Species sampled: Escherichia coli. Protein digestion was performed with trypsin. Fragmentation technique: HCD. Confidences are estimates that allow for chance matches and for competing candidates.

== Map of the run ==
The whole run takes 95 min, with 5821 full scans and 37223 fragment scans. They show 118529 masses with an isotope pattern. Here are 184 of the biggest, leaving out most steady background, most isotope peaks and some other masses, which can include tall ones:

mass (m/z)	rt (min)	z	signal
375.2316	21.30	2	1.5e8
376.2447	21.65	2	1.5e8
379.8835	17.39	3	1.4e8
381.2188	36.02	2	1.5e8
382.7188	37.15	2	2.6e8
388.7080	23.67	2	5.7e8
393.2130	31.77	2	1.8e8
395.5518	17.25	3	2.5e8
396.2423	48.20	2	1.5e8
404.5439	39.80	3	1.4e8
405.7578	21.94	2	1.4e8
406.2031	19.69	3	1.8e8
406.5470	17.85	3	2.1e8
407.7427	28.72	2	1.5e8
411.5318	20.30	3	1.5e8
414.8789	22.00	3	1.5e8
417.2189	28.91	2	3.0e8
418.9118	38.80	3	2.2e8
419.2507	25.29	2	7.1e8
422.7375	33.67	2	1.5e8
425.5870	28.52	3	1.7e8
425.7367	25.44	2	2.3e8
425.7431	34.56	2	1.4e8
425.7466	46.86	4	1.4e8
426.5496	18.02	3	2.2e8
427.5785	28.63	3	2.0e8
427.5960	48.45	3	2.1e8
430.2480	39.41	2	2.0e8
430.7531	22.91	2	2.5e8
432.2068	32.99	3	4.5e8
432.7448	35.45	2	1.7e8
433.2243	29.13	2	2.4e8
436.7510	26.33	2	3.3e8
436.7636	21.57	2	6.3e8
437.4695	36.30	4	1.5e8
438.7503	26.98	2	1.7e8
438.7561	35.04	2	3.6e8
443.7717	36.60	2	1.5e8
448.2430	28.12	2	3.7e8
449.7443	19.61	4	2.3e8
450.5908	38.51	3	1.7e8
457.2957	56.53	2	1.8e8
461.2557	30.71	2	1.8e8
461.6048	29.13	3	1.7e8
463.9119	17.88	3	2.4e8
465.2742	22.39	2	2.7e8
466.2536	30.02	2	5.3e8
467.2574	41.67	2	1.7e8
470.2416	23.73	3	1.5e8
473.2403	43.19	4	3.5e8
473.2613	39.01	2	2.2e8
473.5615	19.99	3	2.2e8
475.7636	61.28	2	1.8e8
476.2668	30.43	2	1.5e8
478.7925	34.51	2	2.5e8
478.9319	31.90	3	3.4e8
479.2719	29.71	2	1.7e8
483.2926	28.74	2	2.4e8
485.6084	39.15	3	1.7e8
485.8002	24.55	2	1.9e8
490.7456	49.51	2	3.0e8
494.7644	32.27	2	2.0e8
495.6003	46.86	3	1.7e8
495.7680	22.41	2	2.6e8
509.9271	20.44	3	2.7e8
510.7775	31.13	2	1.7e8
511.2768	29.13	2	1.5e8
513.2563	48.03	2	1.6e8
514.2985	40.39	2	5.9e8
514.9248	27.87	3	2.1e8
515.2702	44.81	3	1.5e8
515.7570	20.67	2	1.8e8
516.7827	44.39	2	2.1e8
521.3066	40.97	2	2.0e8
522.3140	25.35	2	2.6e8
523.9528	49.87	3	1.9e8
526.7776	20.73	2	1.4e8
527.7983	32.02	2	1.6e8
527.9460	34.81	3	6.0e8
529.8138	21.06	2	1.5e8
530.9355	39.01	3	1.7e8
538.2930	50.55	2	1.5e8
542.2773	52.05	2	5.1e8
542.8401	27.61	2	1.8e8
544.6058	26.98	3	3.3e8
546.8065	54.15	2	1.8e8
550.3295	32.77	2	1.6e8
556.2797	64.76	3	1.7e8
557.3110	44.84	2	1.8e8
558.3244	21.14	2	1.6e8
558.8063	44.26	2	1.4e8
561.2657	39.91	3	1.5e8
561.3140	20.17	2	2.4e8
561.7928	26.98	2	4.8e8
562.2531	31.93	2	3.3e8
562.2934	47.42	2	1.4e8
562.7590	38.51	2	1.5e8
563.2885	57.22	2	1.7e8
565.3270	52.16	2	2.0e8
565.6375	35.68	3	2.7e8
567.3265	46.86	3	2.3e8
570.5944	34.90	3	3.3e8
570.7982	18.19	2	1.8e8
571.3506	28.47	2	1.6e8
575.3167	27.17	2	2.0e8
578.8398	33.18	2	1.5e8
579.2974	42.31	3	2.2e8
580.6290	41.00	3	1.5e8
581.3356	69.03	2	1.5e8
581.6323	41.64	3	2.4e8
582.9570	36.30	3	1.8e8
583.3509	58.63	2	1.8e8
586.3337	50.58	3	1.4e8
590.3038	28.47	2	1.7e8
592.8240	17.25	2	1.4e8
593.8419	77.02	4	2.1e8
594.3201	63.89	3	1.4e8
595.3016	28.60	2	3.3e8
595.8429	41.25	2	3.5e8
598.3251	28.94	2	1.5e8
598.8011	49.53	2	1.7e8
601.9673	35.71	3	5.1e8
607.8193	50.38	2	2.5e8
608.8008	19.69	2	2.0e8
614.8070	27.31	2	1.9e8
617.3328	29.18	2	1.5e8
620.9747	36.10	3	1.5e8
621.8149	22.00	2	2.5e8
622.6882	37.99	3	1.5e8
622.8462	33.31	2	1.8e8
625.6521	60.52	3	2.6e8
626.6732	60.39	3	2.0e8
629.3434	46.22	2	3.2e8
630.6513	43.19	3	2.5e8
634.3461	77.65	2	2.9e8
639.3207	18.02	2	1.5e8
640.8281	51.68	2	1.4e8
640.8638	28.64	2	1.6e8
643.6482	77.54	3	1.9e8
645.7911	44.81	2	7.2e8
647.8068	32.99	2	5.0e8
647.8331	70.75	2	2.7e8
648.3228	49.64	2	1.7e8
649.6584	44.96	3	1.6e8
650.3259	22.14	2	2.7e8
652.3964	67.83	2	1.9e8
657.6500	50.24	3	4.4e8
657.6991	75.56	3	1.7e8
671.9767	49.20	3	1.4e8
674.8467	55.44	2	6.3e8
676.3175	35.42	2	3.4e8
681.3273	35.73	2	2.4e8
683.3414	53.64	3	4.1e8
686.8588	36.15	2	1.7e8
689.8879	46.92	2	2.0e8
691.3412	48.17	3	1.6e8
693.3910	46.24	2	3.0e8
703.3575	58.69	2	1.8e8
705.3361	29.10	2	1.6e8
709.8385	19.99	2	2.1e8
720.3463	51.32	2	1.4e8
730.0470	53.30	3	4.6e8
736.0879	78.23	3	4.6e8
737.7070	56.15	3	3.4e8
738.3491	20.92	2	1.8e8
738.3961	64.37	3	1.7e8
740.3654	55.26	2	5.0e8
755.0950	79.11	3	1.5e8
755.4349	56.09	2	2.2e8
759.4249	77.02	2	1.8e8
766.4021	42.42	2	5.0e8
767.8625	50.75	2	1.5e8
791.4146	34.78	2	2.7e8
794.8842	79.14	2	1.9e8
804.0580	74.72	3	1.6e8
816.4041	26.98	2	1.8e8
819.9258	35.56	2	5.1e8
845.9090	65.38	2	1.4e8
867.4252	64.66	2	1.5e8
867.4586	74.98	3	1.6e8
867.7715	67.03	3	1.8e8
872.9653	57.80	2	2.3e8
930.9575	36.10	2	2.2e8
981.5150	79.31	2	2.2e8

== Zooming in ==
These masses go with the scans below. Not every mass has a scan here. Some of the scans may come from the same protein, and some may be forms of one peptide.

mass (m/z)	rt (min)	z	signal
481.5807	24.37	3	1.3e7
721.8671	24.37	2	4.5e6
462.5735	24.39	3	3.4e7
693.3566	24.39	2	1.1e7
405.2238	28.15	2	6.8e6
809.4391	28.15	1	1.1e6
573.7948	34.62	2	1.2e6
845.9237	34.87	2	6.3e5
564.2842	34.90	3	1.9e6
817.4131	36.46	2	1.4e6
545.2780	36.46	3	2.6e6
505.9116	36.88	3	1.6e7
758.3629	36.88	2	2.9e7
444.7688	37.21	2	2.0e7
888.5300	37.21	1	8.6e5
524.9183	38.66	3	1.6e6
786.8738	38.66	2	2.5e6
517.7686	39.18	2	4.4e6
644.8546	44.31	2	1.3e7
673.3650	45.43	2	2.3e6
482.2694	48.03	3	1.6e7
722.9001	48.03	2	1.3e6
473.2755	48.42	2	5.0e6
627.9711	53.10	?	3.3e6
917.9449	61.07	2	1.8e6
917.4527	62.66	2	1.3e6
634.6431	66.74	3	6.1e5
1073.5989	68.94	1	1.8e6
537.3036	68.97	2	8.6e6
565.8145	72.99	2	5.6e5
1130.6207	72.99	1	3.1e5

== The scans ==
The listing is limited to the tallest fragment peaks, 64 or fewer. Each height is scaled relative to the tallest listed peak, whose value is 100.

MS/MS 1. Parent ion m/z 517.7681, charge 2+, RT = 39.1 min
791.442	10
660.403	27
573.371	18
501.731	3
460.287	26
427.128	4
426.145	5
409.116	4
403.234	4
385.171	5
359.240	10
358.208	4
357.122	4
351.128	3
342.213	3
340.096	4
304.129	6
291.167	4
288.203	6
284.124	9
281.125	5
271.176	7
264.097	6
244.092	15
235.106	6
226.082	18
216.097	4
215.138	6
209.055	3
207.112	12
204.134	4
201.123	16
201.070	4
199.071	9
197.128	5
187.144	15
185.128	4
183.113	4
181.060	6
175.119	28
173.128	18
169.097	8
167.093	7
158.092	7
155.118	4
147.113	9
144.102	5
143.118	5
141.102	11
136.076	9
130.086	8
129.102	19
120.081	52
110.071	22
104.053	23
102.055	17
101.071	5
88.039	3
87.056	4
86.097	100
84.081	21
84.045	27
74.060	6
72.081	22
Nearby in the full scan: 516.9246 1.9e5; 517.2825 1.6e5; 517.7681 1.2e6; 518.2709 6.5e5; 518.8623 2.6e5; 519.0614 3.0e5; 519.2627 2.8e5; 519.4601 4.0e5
Peptide: ENMSLTALR
Confidence in the match: confident
Fragment matches:
74.060 immonium T
84.045 immonium E-H2O
86.097 immonium L/I
87.056 immonium N
102.055 a1
104.053 immonium M
158.092 y1-NH3
173.128 int(SL-CO)
175.119 y1
183.113 int(SL-H2O)
185.128 int(AL)
187.144 int(LT-CO)
197.128 int(LT-H2O)
201.123 int(SL)
215.138 int(LT)
216.097 a2
226.082 b2-H2O
244.092 b2
271.176 y2-NH3
288.203 y2
342.213 y3-NH3
357.122 b3-H2O
359.240 y3
460.287 y4
573.371 y5
660.403 y6
791.442 y7

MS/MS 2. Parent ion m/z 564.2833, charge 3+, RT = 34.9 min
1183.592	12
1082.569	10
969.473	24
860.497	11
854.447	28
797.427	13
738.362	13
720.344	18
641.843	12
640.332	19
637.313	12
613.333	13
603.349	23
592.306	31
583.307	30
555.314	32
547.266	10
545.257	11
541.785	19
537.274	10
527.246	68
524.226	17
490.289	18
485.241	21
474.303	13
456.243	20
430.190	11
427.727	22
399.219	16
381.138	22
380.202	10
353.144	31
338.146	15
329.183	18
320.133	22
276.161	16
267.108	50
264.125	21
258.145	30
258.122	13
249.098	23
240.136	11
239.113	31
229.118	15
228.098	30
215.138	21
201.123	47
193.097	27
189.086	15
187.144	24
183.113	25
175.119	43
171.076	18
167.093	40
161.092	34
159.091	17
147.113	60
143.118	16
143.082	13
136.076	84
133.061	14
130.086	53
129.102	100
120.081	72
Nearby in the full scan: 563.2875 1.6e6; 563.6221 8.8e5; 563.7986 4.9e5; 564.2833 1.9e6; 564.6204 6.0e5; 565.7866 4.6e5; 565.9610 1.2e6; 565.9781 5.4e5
Peptide: TSGYVTLDGH(cam)EVVTR
Confidence in the match: probable
Fragment matches:
136.076 immonium Y
161.092 a2
171.076 b2-H2O
175.119 y1
189.086 b2
228.098 b3-H2O
399.219 y6++
427.727 y7++
474.303 y4
485.241 y8++
541.785 y9++
583.307 y10-H2O++
592.306 y10++
603.349 y5
641.843 y11++
797.427 y6
854.447 y7
969.473 y8
1082.569 y9
1183.592 y10

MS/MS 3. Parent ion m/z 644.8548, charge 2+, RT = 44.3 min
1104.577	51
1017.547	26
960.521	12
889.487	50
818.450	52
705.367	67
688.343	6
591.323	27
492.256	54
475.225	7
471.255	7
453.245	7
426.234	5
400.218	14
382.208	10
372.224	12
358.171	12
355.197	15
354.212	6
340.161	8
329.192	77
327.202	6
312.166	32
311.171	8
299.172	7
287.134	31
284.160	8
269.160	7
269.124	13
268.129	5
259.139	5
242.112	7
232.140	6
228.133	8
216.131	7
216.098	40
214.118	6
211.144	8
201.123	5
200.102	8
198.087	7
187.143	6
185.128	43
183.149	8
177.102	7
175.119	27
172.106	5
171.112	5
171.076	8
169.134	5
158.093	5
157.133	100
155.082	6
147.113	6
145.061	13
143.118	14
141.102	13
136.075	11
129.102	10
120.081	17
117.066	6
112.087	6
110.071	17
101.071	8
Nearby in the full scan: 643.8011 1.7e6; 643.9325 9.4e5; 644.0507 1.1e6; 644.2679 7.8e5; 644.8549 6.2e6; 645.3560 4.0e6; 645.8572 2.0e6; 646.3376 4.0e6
Peptide: ALSGAALNVYPGR
Confidence in the match: confident
Fragment matches:
112.087 immonium R-NH3
117.066 int(SG-CO)
136.075 immonium Y
145.061 int(SG)
155.082 int(PG)
157.133 a2
158.093 y1-NH3
175.119 y1
185.128 b2
198.087 int(SGA-H2O)
200.102 int(GAA)
201.123 int(LS)
214.118 int(NV)
216.098 int(SGA)
228.133 int(LN)
232.140 y2
287.134 int(SGAA)
299.172 int(ALN)
311.171 b4-H2O
312.166 y3-NH3
327.202 int(LNV)
329.192 y3
372.224 a5
382.208 b5-H2O
400.218 b5
453.245 b6-H2O
471.255 b6
475.225 y4-NH3
492.256 y4
591.323 y5
688.343 y6-NH3
705.367 y6
818.450 y7
889.487 y8
960.521 b10
1017.547 y10
1104.577 y11

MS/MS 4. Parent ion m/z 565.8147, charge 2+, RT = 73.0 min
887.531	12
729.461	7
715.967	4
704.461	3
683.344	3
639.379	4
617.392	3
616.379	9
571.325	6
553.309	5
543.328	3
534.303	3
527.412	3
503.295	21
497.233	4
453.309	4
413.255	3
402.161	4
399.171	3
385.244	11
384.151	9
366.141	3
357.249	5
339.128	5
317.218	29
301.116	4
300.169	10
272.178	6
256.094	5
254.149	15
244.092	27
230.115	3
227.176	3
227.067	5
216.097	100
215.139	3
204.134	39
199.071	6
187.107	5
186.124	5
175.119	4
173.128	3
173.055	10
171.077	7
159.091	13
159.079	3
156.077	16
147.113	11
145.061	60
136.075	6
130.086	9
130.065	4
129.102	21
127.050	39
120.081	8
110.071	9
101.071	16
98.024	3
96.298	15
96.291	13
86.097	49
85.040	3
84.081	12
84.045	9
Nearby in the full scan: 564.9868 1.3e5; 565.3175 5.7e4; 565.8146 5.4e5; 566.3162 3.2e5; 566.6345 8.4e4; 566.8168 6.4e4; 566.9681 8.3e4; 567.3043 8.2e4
Peptide: (cam)-DAGTLLWLGK
Confidence in the match: probable
Competing matches: D(cam)AGTLLWLGK (unlikely)
Fragment matches for the leading candidate:
84.081 immonium K-NH3
86.097 immonium L/I
129.102 y1-H2O
130.086 y1-NH3
145.061 a1
147.113 y1
159.091 immonium W
173.055 b1
186.124 y2-H2O
187.107 y2-NH3
204.134 y2
215.139 int(TL)
216.097 a2
227.176 int(LL)
230.115 int(AGT)
244.092 b2
272.178 int(LW-CO)
300.169 int(LW)
301.116 b3
317.218 y3
384.151 b4-H2O
385.244 int(GTLL)
402.161 b4
413.255 int(LLW)
497.233 b5-H2O
503.295 y4
616.379 y5
729.461 y6
887.531 y8

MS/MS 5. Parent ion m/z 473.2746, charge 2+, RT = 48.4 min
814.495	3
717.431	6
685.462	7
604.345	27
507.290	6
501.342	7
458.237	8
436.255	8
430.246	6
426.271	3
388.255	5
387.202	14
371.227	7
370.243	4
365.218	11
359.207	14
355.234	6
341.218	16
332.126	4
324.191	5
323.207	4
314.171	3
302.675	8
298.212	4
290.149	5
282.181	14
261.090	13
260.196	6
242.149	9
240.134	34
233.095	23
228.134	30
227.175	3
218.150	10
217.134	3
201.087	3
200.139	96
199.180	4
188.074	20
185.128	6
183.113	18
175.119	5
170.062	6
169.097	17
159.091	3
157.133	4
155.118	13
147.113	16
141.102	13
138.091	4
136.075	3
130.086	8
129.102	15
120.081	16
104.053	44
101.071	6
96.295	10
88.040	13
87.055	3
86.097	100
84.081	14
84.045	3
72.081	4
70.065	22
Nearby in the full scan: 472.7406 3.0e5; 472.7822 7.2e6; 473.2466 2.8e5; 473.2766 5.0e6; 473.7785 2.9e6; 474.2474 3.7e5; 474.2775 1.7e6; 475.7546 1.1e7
Peptide: MEALLQLK
Confidence in the match: confident
Fragment matches:
84.045 immonium E-H2O
84.081 immonium K-NH3
86.097 immonium L/I
101.071 immonium Q
104.053 immonium M
129.102 y1-H2O
130.086 y1-NH3
147.113 y1
233.095 a2
260.196 y2
261.090 b2
298.212 int(ALL)
314.171 int(EAL)
332.126 b3
355.234 int(LLQ)
370.243 y3-H2O
371.227 y3-NH3
388.255 y3
426.271 int(ALLQ)
501.342 y4
685.462 y6
814.495 y7
Apparently also in the isolation window: NLLPAAFAK [z=2] - y2 218.150, b2 228.134, b3 341.218, y3 365.218, y4 436.255, y5 507.290, y6 604.345, y7 717.431

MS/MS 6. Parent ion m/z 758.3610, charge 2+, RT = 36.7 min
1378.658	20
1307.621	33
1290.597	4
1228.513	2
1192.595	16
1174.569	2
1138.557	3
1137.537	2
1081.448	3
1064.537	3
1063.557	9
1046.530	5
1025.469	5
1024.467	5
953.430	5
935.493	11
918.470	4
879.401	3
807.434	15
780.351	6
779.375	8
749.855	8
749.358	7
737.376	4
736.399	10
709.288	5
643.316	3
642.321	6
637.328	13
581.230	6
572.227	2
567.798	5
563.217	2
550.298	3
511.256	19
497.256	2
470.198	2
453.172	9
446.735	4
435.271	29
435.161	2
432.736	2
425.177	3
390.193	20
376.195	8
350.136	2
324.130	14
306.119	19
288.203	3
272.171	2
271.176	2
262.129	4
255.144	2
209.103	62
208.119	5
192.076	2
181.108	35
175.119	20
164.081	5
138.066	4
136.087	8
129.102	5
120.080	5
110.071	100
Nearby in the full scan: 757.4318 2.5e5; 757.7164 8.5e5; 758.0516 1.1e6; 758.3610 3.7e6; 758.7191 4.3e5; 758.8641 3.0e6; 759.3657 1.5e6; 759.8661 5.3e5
Peptide: HADEQQAVSDFIR
Confidence in the match: confident
Fragment matches:
110.071 immonium H
120.080 immonium F
175.119 y1
181.108 a2
209.103 b2
271.176 y2-NH3
288.203 y2
306.119 b3-H2O
324.130 b3
350.136 int(SDF)
425.177 a4
435.161 b4-H2O
435.271 y3
453.172 b4
550.298 y4
563.217 b5-H2O
581.230 b5
637.328 y5
709.288 b6
736.399 y6
749.358 precursor-H2O++
749.855 precursor-NH3++
807.434 y7
879.401 b8
918.470 y8-NH3
935.493 y8
1046.530 y9-NH3
1063.557 y9
1081.448 b10
1192.595 y10
1228.513 b11
1290.597 y11-NH3
1307.621 y11
1378.658 y12
Apparently also in the isolation window: VRQEEHIELIASENYTSPR [z=3] - y2 272.171, b5 642.321, b6 779.375, y8 953.430, y9 1024.467

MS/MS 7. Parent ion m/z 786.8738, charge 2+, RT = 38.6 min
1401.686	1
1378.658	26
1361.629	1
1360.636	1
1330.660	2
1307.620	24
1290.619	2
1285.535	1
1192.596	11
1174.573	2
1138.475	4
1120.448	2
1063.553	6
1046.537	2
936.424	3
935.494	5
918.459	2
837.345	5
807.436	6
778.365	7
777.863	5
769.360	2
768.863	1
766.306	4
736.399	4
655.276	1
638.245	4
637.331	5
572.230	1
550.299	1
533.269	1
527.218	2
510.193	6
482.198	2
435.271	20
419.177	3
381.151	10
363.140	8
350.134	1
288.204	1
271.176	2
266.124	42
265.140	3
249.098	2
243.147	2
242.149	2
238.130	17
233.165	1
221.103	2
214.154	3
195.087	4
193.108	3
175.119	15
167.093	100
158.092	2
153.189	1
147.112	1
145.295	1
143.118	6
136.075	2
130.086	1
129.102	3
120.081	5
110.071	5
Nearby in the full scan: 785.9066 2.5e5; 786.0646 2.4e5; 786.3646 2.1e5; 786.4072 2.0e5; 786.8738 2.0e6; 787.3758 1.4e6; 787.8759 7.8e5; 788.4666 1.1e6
Against scan 6, the neutral mass is about 57.03 Da heavier. The peaks in common include that scan's y5, y6, y7, y8, y9, y10, y11 and y12. Moved by the same mass: that scan's b2 to 266.124, b3 to 381.151, b4 to 510.193, b5 to 638.245, b6 to 766.306.
Peptide: H(cam)ADEQQAVSDFIR
Confidence in the match: likely
Competing matches: (cam)-HADEQQAVSDFIR (unlikely)
Fragment matches for the leading candidate:
110.071 immonium H
120.081 immonium F
158.092 y1-NH3
167.093 a1
175.119 y1
238.130 a2
266.124 b2
271.176 y2-NH3
288.204 y2
350.134 int(SDF)
363.140 b3-H2O
381.151 b3
419.177 b7++
435.271 y3
482.198 a4
510.193 b4
533.269 y4-NH3
550.299 y4
637.331 y5
638.245 b5
736.399 y6
766.306 b6
777.863 precursor-H2O++
778.365 precursor-NH3++
807.436 y7
837.345 b7
918.459 y8-NH3
935.494 y8
936.424 b8
1063.553 y9
1138.475 b10
1174.573 y10-H2O
1192.596 y10
1285.535 b11
1307.620 y11
1360.636 y12-H2O
1361.629 y12-NH3
1378.658 y12

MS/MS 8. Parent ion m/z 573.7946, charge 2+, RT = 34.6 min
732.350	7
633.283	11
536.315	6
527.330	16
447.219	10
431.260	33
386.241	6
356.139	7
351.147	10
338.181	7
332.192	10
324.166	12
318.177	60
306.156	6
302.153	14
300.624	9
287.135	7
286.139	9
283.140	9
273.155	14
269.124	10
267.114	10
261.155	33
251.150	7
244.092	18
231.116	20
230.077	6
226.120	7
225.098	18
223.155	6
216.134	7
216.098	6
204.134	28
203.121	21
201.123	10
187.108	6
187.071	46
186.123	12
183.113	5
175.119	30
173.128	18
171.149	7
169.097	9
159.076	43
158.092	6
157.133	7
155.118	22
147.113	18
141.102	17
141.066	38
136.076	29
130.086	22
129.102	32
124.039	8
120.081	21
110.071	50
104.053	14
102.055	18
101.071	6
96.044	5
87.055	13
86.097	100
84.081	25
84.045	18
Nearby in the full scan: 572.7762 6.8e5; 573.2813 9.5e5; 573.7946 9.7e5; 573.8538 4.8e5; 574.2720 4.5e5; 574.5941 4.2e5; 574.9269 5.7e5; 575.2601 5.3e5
Peptide: VMALVGEN(deam)GAGK
Confidence in the match: confident
Fragment matches:
84.045 immonium E-H2O
84.081 immonium K-NH3
86.097 immonium L/I
102.055 immonium E
104.053 immonium M
129.102 y1-H2O
130.086 y1-NH3
147.113 y1
186.123 y2-H2O
187.108 y2-NH3
203.121 a2
204.134 y2
231.116 b2
244.092 int(N(deam)GA)
286.139 int(VGE)
302.153 b3
332.192 y4
447.219 y5
633.283 y7
732.350 y8

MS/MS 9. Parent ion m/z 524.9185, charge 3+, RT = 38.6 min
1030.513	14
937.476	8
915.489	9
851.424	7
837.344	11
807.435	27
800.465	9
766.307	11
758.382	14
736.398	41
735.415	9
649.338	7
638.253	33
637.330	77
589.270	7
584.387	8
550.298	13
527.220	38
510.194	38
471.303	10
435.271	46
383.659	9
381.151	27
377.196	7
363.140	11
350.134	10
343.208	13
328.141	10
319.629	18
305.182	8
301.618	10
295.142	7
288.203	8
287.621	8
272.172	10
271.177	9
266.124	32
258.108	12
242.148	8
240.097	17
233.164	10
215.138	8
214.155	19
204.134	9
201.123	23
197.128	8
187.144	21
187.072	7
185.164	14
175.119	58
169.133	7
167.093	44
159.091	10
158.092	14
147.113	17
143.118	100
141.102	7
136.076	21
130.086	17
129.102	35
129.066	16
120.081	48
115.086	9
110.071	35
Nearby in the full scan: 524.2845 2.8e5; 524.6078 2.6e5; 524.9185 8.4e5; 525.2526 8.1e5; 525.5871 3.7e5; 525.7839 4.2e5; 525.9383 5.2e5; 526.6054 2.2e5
Peptide: (cam)-HADEQQAVSDFIR
Confidence in the match: possible
Competing matches: H(cam)ADEQQAVSDFIR (unlikely)
Fragment matches for the leading candidate:
110.071 immonium H
120.081 immonium F
158.092 y1-NH3
167.093 a1
175.119 y1
187.072 int(AD)
240.097 int(EQ-H2O)
258.108 int(EQ)
266.124 b2
271.177 y2-NH3
288.203 y2
319.629 b5++
350.134 int(SDF)
363.140 b3-H2O
381.151 b3
383.659 b6++
435.271 y3
510.194 b4
550.298 y4
637.330 y5
638.253 b5
736.398 y6
766.307 b6
807.435 y7
837.344 b7

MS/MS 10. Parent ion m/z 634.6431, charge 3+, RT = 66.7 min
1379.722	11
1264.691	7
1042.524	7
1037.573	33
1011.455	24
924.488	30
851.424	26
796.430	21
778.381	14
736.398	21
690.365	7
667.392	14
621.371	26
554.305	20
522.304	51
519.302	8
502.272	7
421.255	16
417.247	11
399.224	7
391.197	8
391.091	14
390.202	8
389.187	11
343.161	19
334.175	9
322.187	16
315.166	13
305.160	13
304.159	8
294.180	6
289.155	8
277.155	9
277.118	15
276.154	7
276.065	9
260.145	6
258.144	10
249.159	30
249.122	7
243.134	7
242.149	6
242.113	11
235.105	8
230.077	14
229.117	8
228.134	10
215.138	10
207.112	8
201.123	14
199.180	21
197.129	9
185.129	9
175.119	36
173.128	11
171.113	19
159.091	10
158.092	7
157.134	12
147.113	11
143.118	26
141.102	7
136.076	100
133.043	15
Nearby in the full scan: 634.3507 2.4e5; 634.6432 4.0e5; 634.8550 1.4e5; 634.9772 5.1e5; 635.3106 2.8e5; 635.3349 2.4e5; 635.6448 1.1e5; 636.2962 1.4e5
Peptide: MKEIFEIC(cam)DDVTVFR
Confidence in the match: confident
Fragment matches:
133.043 immonium C(cam)
158.092 y1-NH3
175.119 y1
260.145 b2
305.160 y2-NH3
322.187 y2
389.187 b3
390.202 int(EIF)
391.091 int(C(cam)DD)
421.255 y3
502.272 b4
522.304 y4
621.371 y5
736.398 y6
778.381 b6
851.424 y7
1011.455 y8

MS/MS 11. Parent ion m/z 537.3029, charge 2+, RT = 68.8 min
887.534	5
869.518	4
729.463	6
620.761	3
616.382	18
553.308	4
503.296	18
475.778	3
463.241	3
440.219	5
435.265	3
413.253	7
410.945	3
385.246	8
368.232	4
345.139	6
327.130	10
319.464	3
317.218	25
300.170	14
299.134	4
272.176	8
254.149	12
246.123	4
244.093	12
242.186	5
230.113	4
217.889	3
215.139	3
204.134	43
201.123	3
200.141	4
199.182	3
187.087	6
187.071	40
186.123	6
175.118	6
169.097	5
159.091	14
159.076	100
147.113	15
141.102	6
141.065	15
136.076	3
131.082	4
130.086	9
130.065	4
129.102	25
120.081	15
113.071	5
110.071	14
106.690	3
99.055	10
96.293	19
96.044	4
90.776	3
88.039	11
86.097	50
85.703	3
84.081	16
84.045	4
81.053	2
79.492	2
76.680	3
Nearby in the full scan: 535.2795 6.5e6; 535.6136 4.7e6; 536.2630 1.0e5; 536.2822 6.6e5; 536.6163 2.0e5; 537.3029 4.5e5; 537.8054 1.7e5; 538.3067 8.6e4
Against scan 4, this peptide measures about 57.02 Da lighter. Recurring here: that scan's y1, y2, y3, y4, y5, y6 and y8. Moved by the same mass: that scan's b2 to 187.071, b3 to 244.093, b4 to 345.139.
Peptide: DAGTLLWLGK
Confidence in the match: confident
Fragment matches:
84.081 immonium K-NH3
86.097 immonium L/I
88.039 a1
129.102 y1-H2O
130.086 y1-NH3
147.113 y1
159.076 a2
159.091 immonium W
186.123 y2-H2O
187.071 b2
204.134 y2
215.139 int(TL)
230.113 int(AGT)
244.093 b3
272.176 int(LW-CO)
300.170 int(LW)
317.218 y3
327.130 b4-H2O
345.139 b4
385.246 int(GTLL)
413.253 int(LLW)
435.265 y8-H2O++
503.296 y4
616.382 y5
729.463 y6
869.518 y8-H2O
887.534 y8

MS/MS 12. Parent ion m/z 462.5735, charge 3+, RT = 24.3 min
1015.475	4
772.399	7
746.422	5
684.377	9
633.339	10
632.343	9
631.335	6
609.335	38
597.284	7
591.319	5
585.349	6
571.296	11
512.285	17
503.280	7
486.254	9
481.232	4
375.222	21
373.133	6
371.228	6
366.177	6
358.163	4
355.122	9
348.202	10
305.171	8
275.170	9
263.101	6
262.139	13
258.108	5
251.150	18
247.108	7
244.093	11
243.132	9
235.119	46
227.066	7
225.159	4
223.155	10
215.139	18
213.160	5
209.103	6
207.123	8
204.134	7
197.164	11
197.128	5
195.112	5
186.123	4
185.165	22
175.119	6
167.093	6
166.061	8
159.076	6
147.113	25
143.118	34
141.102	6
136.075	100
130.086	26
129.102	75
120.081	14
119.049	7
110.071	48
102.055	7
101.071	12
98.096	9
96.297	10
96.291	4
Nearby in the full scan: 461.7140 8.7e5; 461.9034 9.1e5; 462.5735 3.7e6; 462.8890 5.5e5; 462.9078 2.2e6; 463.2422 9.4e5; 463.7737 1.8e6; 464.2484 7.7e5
Peptide: KLEDQYPHLDK
Confidence in the match: confident
Fragment matches:
101.071 immonium Q
102.055 immonium E
110.071 immonium H
129.102 y1-H2O
130.086 y1-NH3
136.075 immonium Y
147.113 y1
215.139 int(LE-CO)
223.155 int(HL-CO)
225.159 b2-NH3
235.119 b4-NH3++
243.132 int(LE)
244.093 int(DQ)
251.150 int(HL)
262.139 y2
305.171 y5++
348.202 int(PHL)
355.122 int(EDQ-H2O)
366.177 int(HLD)
371.228 b3
373.133 int(EDQ)
375.222 y3
486.254 b4
512.285 y4
591.319 y5-H2O
597.284 b5-NH3
609.335 y5
772.399 y6
1015.475 y8

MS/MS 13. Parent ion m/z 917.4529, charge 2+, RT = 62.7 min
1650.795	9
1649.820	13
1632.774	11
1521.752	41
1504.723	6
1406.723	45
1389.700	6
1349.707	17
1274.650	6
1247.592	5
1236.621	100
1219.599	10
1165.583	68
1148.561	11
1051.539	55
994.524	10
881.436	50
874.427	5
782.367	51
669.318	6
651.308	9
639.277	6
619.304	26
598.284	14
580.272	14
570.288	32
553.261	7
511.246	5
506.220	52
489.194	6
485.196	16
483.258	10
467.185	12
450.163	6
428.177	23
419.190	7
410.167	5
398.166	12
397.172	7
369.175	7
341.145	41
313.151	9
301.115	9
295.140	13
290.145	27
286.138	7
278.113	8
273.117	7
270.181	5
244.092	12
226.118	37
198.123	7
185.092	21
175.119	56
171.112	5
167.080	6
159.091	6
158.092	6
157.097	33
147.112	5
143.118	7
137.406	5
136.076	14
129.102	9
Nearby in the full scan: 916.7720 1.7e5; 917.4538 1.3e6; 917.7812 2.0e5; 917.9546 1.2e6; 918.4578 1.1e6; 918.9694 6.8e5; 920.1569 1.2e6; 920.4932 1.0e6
Peptide: SPQDGLANGIVYISEDR
Confidence in the match: confident
Fragment matches:
136.076 immonium Y
143.118 int(GL-CO)
157.097 a2
158.092 y1-NH3
167.080 b2-H2O
171.112 int(GL)
175.119 y1
185.092 b2
198.123 int(PQ-CO)
226.118 int(PQ)
244.092 int(QD)
270.181 int(GIV)
273.117 y2-NH3
286.138 int(DGL)
290.145 y2
295.140 b3-H2O
301.115 int(QDG)
313.151 b3
341.145 int(PQD)
398.166 int(PQDG)
410.167 b4-H2O
419.190 y3
428.177 b4
467.185 b5-H2O
485.196 b5
489.194 y4-NH3
506.220 y4
570.288 a6
580.272 b6-H2O
598.284 b6
619.304 y5
651.308 b7-H2O
669.318 b7
782.367 y6
881.436 y7
994.524 y8
1051.539 y9
1148.561 y10-NH3
1165.583 y10
1219.599 y11-NH3
1236.621 y11
1349.707 y12
1389.700 y13-NH3
1406.723 y13
1504.723 y14-NH3
1521.752 y14
1632.774 y15-NH3
1649.820 y15

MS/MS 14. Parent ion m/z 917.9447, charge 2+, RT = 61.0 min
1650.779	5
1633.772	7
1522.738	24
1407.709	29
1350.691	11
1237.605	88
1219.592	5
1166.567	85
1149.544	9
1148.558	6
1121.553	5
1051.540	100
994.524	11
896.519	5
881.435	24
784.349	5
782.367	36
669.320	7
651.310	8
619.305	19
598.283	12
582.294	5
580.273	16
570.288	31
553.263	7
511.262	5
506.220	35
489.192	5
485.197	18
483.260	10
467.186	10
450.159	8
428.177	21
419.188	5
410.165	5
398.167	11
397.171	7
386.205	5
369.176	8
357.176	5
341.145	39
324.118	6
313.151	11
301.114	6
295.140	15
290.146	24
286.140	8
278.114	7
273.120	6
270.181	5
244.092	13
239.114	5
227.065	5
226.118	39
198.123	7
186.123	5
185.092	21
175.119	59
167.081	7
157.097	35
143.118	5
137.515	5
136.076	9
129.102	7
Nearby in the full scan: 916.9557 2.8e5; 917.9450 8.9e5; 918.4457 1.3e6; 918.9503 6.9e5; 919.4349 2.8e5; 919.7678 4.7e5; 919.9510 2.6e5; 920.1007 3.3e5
Against scan 13, the neutral mass is about 0.98 Da heavier. The peaks in common include scan 13's y2, y3, y4, y5, y6, y7, y8 and y9. Shifted by that mass: scan 13's y10 to 1166.567, y11 to 1237.605, y12 to 1350.691, y13 to 1407.709, y14 to 1522.738.
Peptide: SPQDGLAN(deam)GIVYISEDR
Confidence in the match: confident
Fragment matches:
136.076 immonium Y
157.097 a2
167.081 b2-H2O
175.119 y1
185.092 b2
198.123 int(PQ-CO)
226.118 int(PQ)
244.092 int(QD)
270.181 int(GIV)
273.120 y2-NH3
286.140 int(DGL)
290.146 y2
295.140 b3-H2O
301.114 int(QDG)
313.151 b3
341.145 int(PQD)
357.176 int(DGLA)
398.167 int(PQDG)
410.165 b4-H2O
419.188 y3
428.177 b4
467.186 b5-H2O
485.197 b5
489.192 y4-NH3
506.220 y4
570.288 a6
580.273 b6-H2O
598.283 b6
619.305 y5
651.310 b7-H2O
669.320 b7
782.367 y6
784.349 b8
881.435 y7
994.524 y8
1051.540 y9
1148.558 y10-H2O
1149.544 y10-NH3
1166.567 y10
1219.592 y11-H2O
1237.605 y11
1350.691 y12
1407.709 y13
1522.738 y14
1633.772 y15-NH3

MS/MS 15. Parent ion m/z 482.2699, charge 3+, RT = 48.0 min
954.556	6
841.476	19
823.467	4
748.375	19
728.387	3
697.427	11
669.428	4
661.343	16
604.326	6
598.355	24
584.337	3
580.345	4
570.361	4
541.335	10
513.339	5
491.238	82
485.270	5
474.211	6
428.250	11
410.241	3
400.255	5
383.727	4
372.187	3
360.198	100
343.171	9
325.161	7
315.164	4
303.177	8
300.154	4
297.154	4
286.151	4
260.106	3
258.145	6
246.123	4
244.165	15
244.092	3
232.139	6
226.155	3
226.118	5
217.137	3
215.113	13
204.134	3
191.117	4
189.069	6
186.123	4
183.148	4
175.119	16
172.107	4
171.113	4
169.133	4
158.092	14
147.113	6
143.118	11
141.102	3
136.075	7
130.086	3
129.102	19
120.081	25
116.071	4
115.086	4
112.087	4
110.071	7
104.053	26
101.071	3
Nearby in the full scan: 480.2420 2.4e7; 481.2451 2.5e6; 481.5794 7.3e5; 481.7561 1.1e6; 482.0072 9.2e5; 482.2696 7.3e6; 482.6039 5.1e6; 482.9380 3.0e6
Peptide: KGEILGVSGLMGAGR
Confidence in the match: confident
Fragment matches:
104.053 immonium M
112.087 immonium R-NH3
143.118 int(LG-CO)
158.092 y1-NH3
171.113 int(LG)
175.119 y1
186.123 b2
189.069 int(MG)
215.113 y2-NH3
232.139 y2
246.123 y5++
258.145 int(SGL)
260.106 int(MGA)
286.151 y3-NH3
297.154 b3-H2O
300.154 int(GEI)
303.177 y3
315.164 b3
343.171 y4-NH3
360.198 y4
383.727 b8-H2O++
400.255 a4
410.241 b4-H2O
428.250 b4
474.211 y5-NH3
491.238 y5
513.339 a5
541.335 b5
570.361 a6
580.345 b6-H2O
598.355 b6
604.326 y6
661.343 y7
669.428 a7
697.427 b7
748.375 y8
823.467 b9-H2O
841.476 b9
954.556 b10

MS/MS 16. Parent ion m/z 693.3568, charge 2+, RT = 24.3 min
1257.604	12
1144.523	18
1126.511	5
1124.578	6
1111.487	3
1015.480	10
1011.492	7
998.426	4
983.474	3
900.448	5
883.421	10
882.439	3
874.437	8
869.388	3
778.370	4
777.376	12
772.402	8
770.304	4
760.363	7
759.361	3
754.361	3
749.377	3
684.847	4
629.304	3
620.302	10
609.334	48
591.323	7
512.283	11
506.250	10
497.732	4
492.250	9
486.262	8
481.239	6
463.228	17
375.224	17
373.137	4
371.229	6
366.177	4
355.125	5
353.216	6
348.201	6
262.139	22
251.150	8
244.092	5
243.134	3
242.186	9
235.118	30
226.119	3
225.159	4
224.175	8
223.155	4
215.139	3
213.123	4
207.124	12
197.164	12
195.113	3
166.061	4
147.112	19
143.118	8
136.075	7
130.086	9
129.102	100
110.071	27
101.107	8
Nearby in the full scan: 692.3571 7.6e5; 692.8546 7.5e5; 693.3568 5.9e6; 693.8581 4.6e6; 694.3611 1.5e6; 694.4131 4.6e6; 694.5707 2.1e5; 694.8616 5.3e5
The same neutral mass as scan 12, in a different charge state and at about the same time. Shared peaks include scan 12's b4, y1, y2, y3, y4, y5, y6 and y8.
Peptide: KLEDQYPHLDK
Confidence in the match: confident
Fragment matches:
101.107 a1
110.071 immonium H
129.102 y1-H2O
130.086 y1-NH3
136.075 immonium Y
147.112 y1
207.124 int(PH-CO)
215.139 int(LE-CO)
223.155 int(HL-CO)
224.175 b2-H2O
225.159 b2-NH3
235.118 int(PH)
242.186 b2
243.134 int(LE)
244.092 int(DQ)
251.150 int(HL)
262.139 y2
348.201 int(PHL)
353.216 b3-H2O
355.125 int(EDQ-H2O)
366.177 int(HLD)
371.229 b3
373.137 int(EDQ)
375.224 y3
463.228 int(PHLD)
486.262 b4
497.732 b8-NH3++
506.250 b8++
512.283 y4
591.323 y5-H2O
609.334 y5
620.302 b10++
629.304 y10++
684.847 precursor-NH3++
749.377 a6
759.361 b6-H2O
760.363 b6-NH3
772.402 y6
777.376 b6
874.437 b7
882.439 y7-H2O
883.421 y7-NH3
900.448 y7
1011.492 b8
1015.480 y8
1124.578 b9
1126.511 y9-H2O
1144.523 y9
1257.604 y10

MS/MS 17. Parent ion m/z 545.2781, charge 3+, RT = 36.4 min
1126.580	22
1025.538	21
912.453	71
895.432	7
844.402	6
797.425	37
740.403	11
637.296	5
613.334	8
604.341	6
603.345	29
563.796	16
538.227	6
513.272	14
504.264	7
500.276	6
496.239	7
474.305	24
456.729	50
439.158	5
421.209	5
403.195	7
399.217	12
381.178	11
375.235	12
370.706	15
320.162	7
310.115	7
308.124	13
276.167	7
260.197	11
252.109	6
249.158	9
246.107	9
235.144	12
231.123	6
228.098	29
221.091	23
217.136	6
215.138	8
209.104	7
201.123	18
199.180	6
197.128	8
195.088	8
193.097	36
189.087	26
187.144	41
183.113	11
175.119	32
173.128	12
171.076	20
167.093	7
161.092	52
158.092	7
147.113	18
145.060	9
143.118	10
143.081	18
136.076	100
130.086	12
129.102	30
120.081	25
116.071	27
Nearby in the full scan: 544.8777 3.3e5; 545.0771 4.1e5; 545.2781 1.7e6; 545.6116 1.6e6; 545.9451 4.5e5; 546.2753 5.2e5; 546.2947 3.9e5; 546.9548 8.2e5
Against scan 2, this peptide measures about 57.02 Da lighter. Shared peaks include scan 2's b2, y1, y4 and y5. Moved by the same mass, divided by the ion's charge: scan 2's y6 to 740.403, y6++ to 370.706, y7 to 797.425, y7++ to 399.217, y8 to 912.453.
Peptide: TSGYVTLDGHEVVTR
Confidence in the match: confident
Fragment matches:
136.076 immonium Y
145.060 int(SG)
158.092 y1-NH3
161.092 a2
167.093 int(GH-CO)
171.076 b2-H2O
173.128 int(VT-CO)
175.119 y1
183.113 int(VT-H2O)
187.144 int(TL-CO)
189.087 b2
193.097 int(GY-CO)
195.088 int(GH)
197.128 int(TL-H2O)
201.123 int(VT)
215.138 int(TL)
221.091 int(GY)
228.098 b3-H2O
246.107 b3
276.167 y2
308.124 int(SGY)
310.115 int(DGH)
320.162 int(GYV)
370.706 y6++
375.235 y3
399.217 y7++
421.209 int(GYVT)
439.158 int(DGHE)
456.729 y8++
474.305 y4
504.264 y9-H2O++
513.272 y9++
563.796 y10++
603.345 y5
613.334 y11++
740.403 y6
797.425 y7
895.432 y8-NH3
912.453 y8
1025.538 y9
1126.580 y10

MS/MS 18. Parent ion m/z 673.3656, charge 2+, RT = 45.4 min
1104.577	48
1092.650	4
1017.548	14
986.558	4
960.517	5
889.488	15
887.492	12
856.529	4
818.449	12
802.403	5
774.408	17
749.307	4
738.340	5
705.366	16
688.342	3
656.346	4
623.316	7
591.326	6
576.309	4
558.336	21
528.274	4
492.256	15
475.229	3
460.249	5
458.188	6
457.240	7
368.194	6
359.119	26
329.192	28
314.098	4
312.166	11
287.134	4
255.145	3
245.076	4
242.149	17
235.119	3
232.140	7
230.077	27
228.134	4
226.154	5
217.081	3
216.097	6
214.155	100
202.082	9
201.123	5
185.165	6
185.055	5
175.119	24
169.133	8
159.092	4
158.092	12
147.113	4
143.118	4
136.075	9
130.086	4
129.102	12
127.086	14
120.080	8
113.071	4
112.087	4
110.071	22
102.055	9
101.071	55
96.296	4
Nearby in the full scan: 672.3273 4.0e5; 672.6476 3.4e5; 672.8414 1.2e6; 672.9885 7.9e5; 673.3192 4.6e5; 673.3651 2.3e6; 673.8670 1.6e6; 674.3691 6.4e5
Relative to scan 3, the neutral mass is about 57.02 Da heavier. Recurring here: scan 3's y2, y3, y4, y5, y6, y7, y8 and y11. Shifted by that mass: that scan's b2 to 242.149, b5 to 457.240, b6 to 528.274.
Peptide: (cam)-ALSGAALNVYPGR
Confidence in the match: likely
Fragment matches:
101.071 a1
112.087 immonium R-NH3
136.075 immonium Y
158.092 y1-NH3
175.119 y1
201.123 int(LS)
214.155 a2
216.097 int(SGA)
228.134 int(LN)
232.140 y2
242.149 b2
287.134 int(SGAA)
312.166 y3-NH3
329.192 y3
368.194 b4-H2O
457.240 b5
475.229 y4-NH3
492.256 y4
528.274 b6
591.326 y5
688.342 y6-NH3
705.366 y6
818.449 y7
889.488 y8
960.517 y9
1104.577 y11

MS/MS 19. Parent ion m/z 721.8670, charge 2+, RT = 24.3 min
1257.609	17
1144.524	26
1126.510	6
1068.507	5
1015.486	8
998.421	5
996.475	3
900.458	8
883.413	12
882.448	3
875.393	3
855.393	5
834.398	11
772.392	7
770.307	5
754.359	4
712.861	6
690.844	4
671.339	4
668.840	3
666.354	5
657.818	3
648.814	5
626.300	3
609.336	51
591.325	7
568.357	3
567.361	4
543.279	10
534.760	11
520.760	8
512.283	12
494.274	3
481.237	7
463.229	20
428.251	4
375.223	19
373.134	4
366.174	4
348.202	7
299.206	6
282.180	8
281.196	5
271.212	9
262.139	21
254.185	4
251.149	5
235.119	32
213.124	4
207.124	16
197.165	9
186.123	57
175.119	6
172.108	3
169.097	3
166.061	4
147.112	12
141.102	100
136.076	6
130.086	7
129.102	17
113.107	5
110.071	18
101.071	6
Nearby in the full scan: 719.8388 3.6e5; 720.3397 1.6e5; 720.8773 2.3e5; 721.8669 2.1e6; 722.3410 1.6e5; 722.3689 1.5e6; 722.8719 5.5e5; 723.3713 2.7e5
Against scan 16, the neutral mass is about 57.02 Da heavier. The peaks in common include scan 16's y3, y4, y5, y6, y7, y8, y9 and y10. Moved by the same mass: scan 16's b2 to 299.206, b3 to 428.251, b4 to 543.279, b6 to 834.398, b8 to 1068.507.
Peptide: (cam)-KLEDQYPHLDK
Confidence in the match: likely
Competing matches: K(cam)LEDQYPHLDK (unlikely)
Fragment matches for the leading candidate:
101.071 immonium Q
110.071 immonium H
129.102 y1-H2O
130.086 y1-NH3
136.076 immonium Y
147.112 y1
186.123 b1
207.124 int(PH-CO)
235.119 int(PH)
251.149 int(HL)
262.139 y2
271.212 a2
281.196 b2-H2O
282.180 b2-NH3
299.206 b2
348.202 int(PHL)
366.174 int(HLD)
373.134 int(EDQ)
375.223 y3
428.251 b3
463.229 int(PHLD)
494.274 y4-H2O
512.283 y4
534.760 b8++
543.279 b4
591.325 y5-H2O
609.336 y5
648.814 b10++
671.339 b5
712.861 precursor-H2O++
772.392 y6
834.398 b6
882.448 y7-H2O
900.458 y7
1015.486 y8
1068.507 b8
1126.510 y9-H2O
1144.524 y9
1257.609 y10

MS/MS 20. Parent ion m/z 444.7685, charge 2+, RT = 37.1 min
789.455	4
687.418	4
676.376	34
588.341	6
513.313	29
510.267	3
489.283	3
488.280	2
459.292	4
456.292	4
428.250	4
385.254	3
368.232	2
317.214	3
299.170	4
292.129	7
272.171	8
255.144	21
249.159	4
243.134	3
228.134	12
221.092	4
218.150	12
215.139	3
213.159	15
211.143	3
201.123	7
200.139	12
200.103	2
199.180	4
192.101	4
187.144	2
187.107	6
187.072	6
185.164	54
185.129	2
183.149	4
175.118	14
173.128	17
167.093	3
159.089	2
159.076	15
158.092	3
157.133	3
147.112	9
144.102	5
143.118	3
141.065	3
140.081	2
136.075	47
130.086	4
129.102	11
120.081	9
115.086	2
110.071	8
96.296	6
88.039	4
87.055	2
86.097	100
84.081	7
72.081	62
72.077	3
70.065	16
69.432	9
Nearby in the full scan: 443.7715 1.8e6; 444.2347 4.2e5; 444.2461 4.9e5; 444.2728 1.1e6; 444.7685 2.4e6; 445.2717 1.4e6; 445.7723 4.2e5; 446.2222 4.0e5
Peptide: VLYGALPR
Confidence in the match: confident
Fragment matches:
70.065 immonium P
72.081 immonium V
86.097 immonium L/I
136.075 immonium Y
157.133 int(AL-CO)
158.092 y1-NH3
175.118 y1
183.149 int(LP-CO)
185.129 int(AL)
185.164 a2
211.143 int(LP)
213.159 b2
221.092 int(YG)
255.144 y2-NH3
272.171 y2
292.129 int(YGA)
368.232 y3-NH3
385.254 y3
456.292 y4
513.313 y5
676.376 y6
789.455 y7

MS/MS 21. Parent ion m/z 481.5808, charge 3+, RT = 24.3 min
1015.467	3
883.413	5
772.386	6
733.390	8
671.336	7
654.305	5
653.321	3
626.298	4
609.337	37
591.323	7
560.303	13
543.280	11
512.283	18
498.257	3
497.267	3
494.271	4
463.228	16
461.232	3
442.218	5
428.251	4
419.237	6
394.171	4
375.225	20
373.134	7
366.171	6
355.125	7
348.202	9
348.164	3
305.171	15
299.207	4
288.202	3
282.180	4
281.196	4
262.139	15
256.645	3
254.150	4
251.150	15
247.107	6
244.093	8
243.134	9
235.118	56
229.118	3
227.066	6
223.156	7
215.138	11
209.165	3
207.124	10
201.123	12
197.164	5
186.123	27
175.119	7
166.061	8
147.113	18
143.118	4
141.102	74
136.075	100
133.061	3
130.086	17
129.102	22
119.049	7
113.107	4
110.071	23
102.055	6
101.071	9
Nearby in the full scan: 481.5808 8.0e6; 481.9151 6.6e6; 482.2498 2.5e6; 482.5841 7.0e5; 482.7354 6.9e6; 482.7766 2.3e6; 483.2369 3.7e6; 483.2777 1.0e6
Relative to scan 16, this peptide measures about 57.02 Da heavier. The peaks in common include scan 16's y1, y2, y3, y4, y5 and y6. Moved by the same mass: that scan's b2 to 299.207, b3 to 428.251, b4 to 543.280.
Peptide: (cam)-KLEDQYPHLDK
Confidence in the match: probable
Competing matches: K(cam)LEDQYPHLDK (unlikely)
Fragment matches for the leading candidate:
101.071 immonium Q
102.055 immonium E
110.071 immonium H
129.102 y1-H2O
130.086 y1-NH3
136.075 immonium Y
141.102 b2-H2O++
147.113 y1
186.123 b1
201.123 int(LD-CO)
207.124 int(PH-CO)
215.138 int(LE-CO)
223.156 int(HL-CO)
229.118 int(LD)
235.118 int(PH)
243.134 int(LE)
244.093 int(DQ)
251.150 int(HL)
256.645 y4++
262.139 y2
281.196 b2-H2O
282.180 b2-NH3
299.207 b2
305.171 y5++
348.202 int(PHL)
355.125 int(EDQ-H2O)
373.134 int(EDQ)
375.225 y3
428.251 b3
442.218 y7-NH3++
463.228 int(PHLD)
494.271 y4-H2O
512.283 y4
543.280 b4
591.323 y5-H2O
609.337 y5
653.321 b5-H2O
654.305 b5-NH3
671.336 b5
772.386 y6

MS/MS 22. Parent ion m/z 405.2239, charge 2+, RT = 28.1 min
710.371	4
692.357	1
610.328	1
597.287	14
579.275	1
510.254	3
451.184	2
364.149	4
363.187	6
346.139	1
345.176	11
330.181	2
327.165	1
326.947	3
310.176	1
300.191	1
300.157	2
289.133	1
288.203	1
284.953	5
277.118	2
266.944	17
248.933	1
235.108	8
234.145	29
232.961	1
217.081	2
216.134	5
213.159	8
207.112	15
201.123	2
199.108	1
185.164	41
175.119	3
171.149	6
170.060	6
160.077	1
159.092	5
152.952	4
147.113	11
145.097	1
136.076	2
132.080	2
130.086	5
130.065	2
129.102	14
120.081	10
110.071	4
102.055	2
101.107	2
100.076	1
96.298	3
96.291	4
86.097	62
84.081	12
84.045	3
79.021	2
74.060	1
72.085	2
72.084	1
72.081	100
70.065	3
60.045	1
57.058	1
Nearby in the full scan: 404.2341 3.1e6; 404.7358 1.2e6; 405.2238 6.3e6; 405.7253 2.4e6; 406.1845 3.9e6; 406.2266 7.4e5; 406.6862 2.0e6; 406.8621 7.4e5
Peptide: VLSFESK
Confidence in the match: confident
Fragment matches:
60.045 immonium S
72.081 immonium V
84.045 immonium E-H2O
84.081 immonium K-NH3
86.097 immonium L/I
101.107 immonium K
102.055 immonium E
120.081 immonium F
129.102 y1-H2O
130.086 y1-NH3
147.113 y1
185.164 a2
201.123 int(LS)
207.112 int(SF-CO)
213.159 b2
216.134 y2-H2O
217.081 int(ES)
234.145 y2
235.108 int(SF)
277.118 int(FE)
300.191 b3
345.176 y3-H2O
346.139 int(SFE-H2O)
363.187 y3
364.149 int(SFE)
451.184 int(SFES)
510.254 y4
579.275 y5-H2O
597.287 y5
692.357 y6-H2O
710.371 y6

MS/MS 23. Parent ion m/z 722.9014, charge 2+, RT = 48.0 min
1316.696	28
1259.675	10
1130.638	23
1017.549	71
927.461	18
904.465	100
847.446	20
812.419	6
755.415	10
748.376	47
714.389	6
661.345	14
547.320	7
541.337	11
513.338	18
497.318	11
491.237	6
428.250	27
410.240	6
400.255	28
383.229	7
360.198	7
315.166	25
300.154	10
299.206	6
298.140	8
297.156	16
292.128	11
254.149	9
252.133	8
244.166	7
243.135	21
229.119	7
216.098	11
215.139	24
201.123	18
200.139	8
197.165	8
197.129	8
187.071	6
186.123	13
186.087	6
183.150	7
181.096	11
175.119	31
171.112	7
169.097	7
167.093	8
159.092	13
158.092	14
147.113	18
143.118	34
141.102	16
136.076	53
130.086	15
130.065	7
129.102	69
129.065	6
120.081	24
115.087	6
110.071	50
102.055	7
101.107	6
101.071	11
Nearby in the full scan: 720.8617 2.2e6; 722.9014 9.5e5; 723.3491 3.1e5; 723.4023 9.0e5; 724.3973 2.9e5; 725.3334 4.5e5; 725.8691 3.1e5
The same neutral mass as scan 15, at another charge and at about the same time. Recurring here: scan 15's b3, b4, b5, y1, y4, y5, y7 and y8.
Peptide: KGEILGVSGLMGAGR
Confidence in the match: confident
Fragment matches:
101.071 int(GA-CO)
101.107 a1
102.055 immonium E
129.065 int(GA)
143.118 int(LG-CO)
158.092 y1-NH3
169.097 b2-NH3
171.112 int(LG)
175.119 y1
186.087 int(GAG)
186.123 b2
187.071 int(GE)
215.139 int(EI-CO)
243.135 int(EI)
297.156 b3-H2O
298.140 b3-NH3
300.154 int(GEI)
315.166 b3
360.198 y4
400.255 a4
410.240 b4-H2O
428.250 b4
491.237 y5
513.338 a5
541.337 b5
661.345 y7
714.389 precursor-NH3++
748.376 y8
847.446 y9
904.465 y10
1017.549 y11
1130.638 y12
1259.675 y13
1316.696 y14

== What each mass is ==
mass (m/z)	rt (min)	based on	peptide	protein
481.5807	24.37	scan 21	(cam)-KLEDQYPHLDK (site uncertain)	rbsA (or a close relative)
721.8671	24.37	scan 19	(cam)-KLEDQYPHLDK (site uncertain)	rbsA (or a close relative)
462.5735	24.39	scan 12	KLEDQYPHLDK	rbsA (or a close relative)
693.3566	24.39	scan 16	KLEDQYPHLDK	rbsA (or a close relative)
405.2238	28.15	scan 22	VLSFESK	rbsA (or a close relative)
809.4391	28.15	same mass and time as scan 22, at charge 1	VLSFESK	rbsA (or a close relative)
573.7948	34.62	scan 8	VMALVGEN(deam)GAGK	rbsA (or a close relative)
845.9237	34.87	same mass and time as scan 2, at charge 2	TSGYVTLDGH(cam)EVVTR	rbsA (or a close relative)
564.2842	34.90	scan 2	TSGYVTLDGH(cam)EVVTR	rbsA (or a close relative)
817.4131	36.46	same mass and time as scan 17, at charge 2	TSGYVTLDGHEVVTR	rbsA (or a close relative)
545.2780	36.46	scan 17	TSGYVTLDGHEVVTR	rbsA (or a close relative)
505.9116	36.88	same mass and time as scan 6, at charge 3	HADEQQAVSDFIR	rbsA (or a close relative)
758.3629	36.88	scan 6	HADEQQAVSDFIR	rbsA (or a close relative)
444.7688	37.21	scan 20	VLYGALPR	rbsA (or a close relative)
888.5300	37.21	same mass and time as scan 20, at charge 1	VLYGALPR	rbsA (or a close relative)
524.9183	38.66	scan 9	(cam)-HADEQQAVSDFIR (only a guess)	rbsA (or a close relative), if the peptide is right
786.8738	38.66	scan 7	H(cam)ADEQQAVSDFIR (site uncertain)	rbsA (or a close relative)
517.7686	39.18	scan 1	ENMSLTALR	rbsA (or a close relative)
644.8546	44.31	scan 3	ALSGAALNVYPGR	rbsA (or a close relative)
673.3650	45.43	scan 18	(cam)-ALSGAALNVYPGR (uncertain)	rbsA (or a close relative), if the peptide is right
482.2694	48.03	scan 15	KGEILGVSGLMGAGR	rbsA (or a close relative)
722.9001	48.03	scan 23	KGEILGVSGLMGAGR	rbsA (or a close relative)
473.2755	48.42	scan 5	MEALLQLK	rbsA (or a close relative)
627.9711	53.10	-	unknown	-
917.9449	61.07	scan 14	SPQDGLAN(deam)GIVYISEDR	rbsA (or a close relative)
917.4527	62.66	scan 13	SPQDGLANGIVYISEDR	rbsA (or a close relative)
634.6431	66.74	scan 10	MKEIFEIC(cam)DDVTVFR	rbsA
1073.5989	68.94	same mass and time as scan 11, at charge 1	DAGTLLWLGK	rbsA (or a close relative)
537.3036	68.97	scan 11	DAGTLLWLGK	rbsA (or a close relative)
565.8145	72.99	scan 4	(cam)-DAGTLLWLGK (site uncertain)	rbsA (or a close relative)
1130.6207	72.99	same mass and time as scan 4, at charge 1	(cam)-DAGTLLWLGK (site uncertain)	rbsA (or a close relative)

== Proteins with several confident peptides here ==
- Scans 1, 2, 3, 4, 5, 6, 7, 8, 10, 11, 12, 13, 14, 15, 16, 17, 19, 20, 21, 22 and 23: 13 peptides of Ribose import ATP-binding protein RbsA (rbsA, P04983). These scans cover residues 1-8, 19-43, 57-66, 155-161, 201-215, 241-251, 277-291, 297-336, 349-357 and 368-380 of its 501 residues. 12 of the peptides could also come from a close relative. Scans 9 and 18 may belong here too.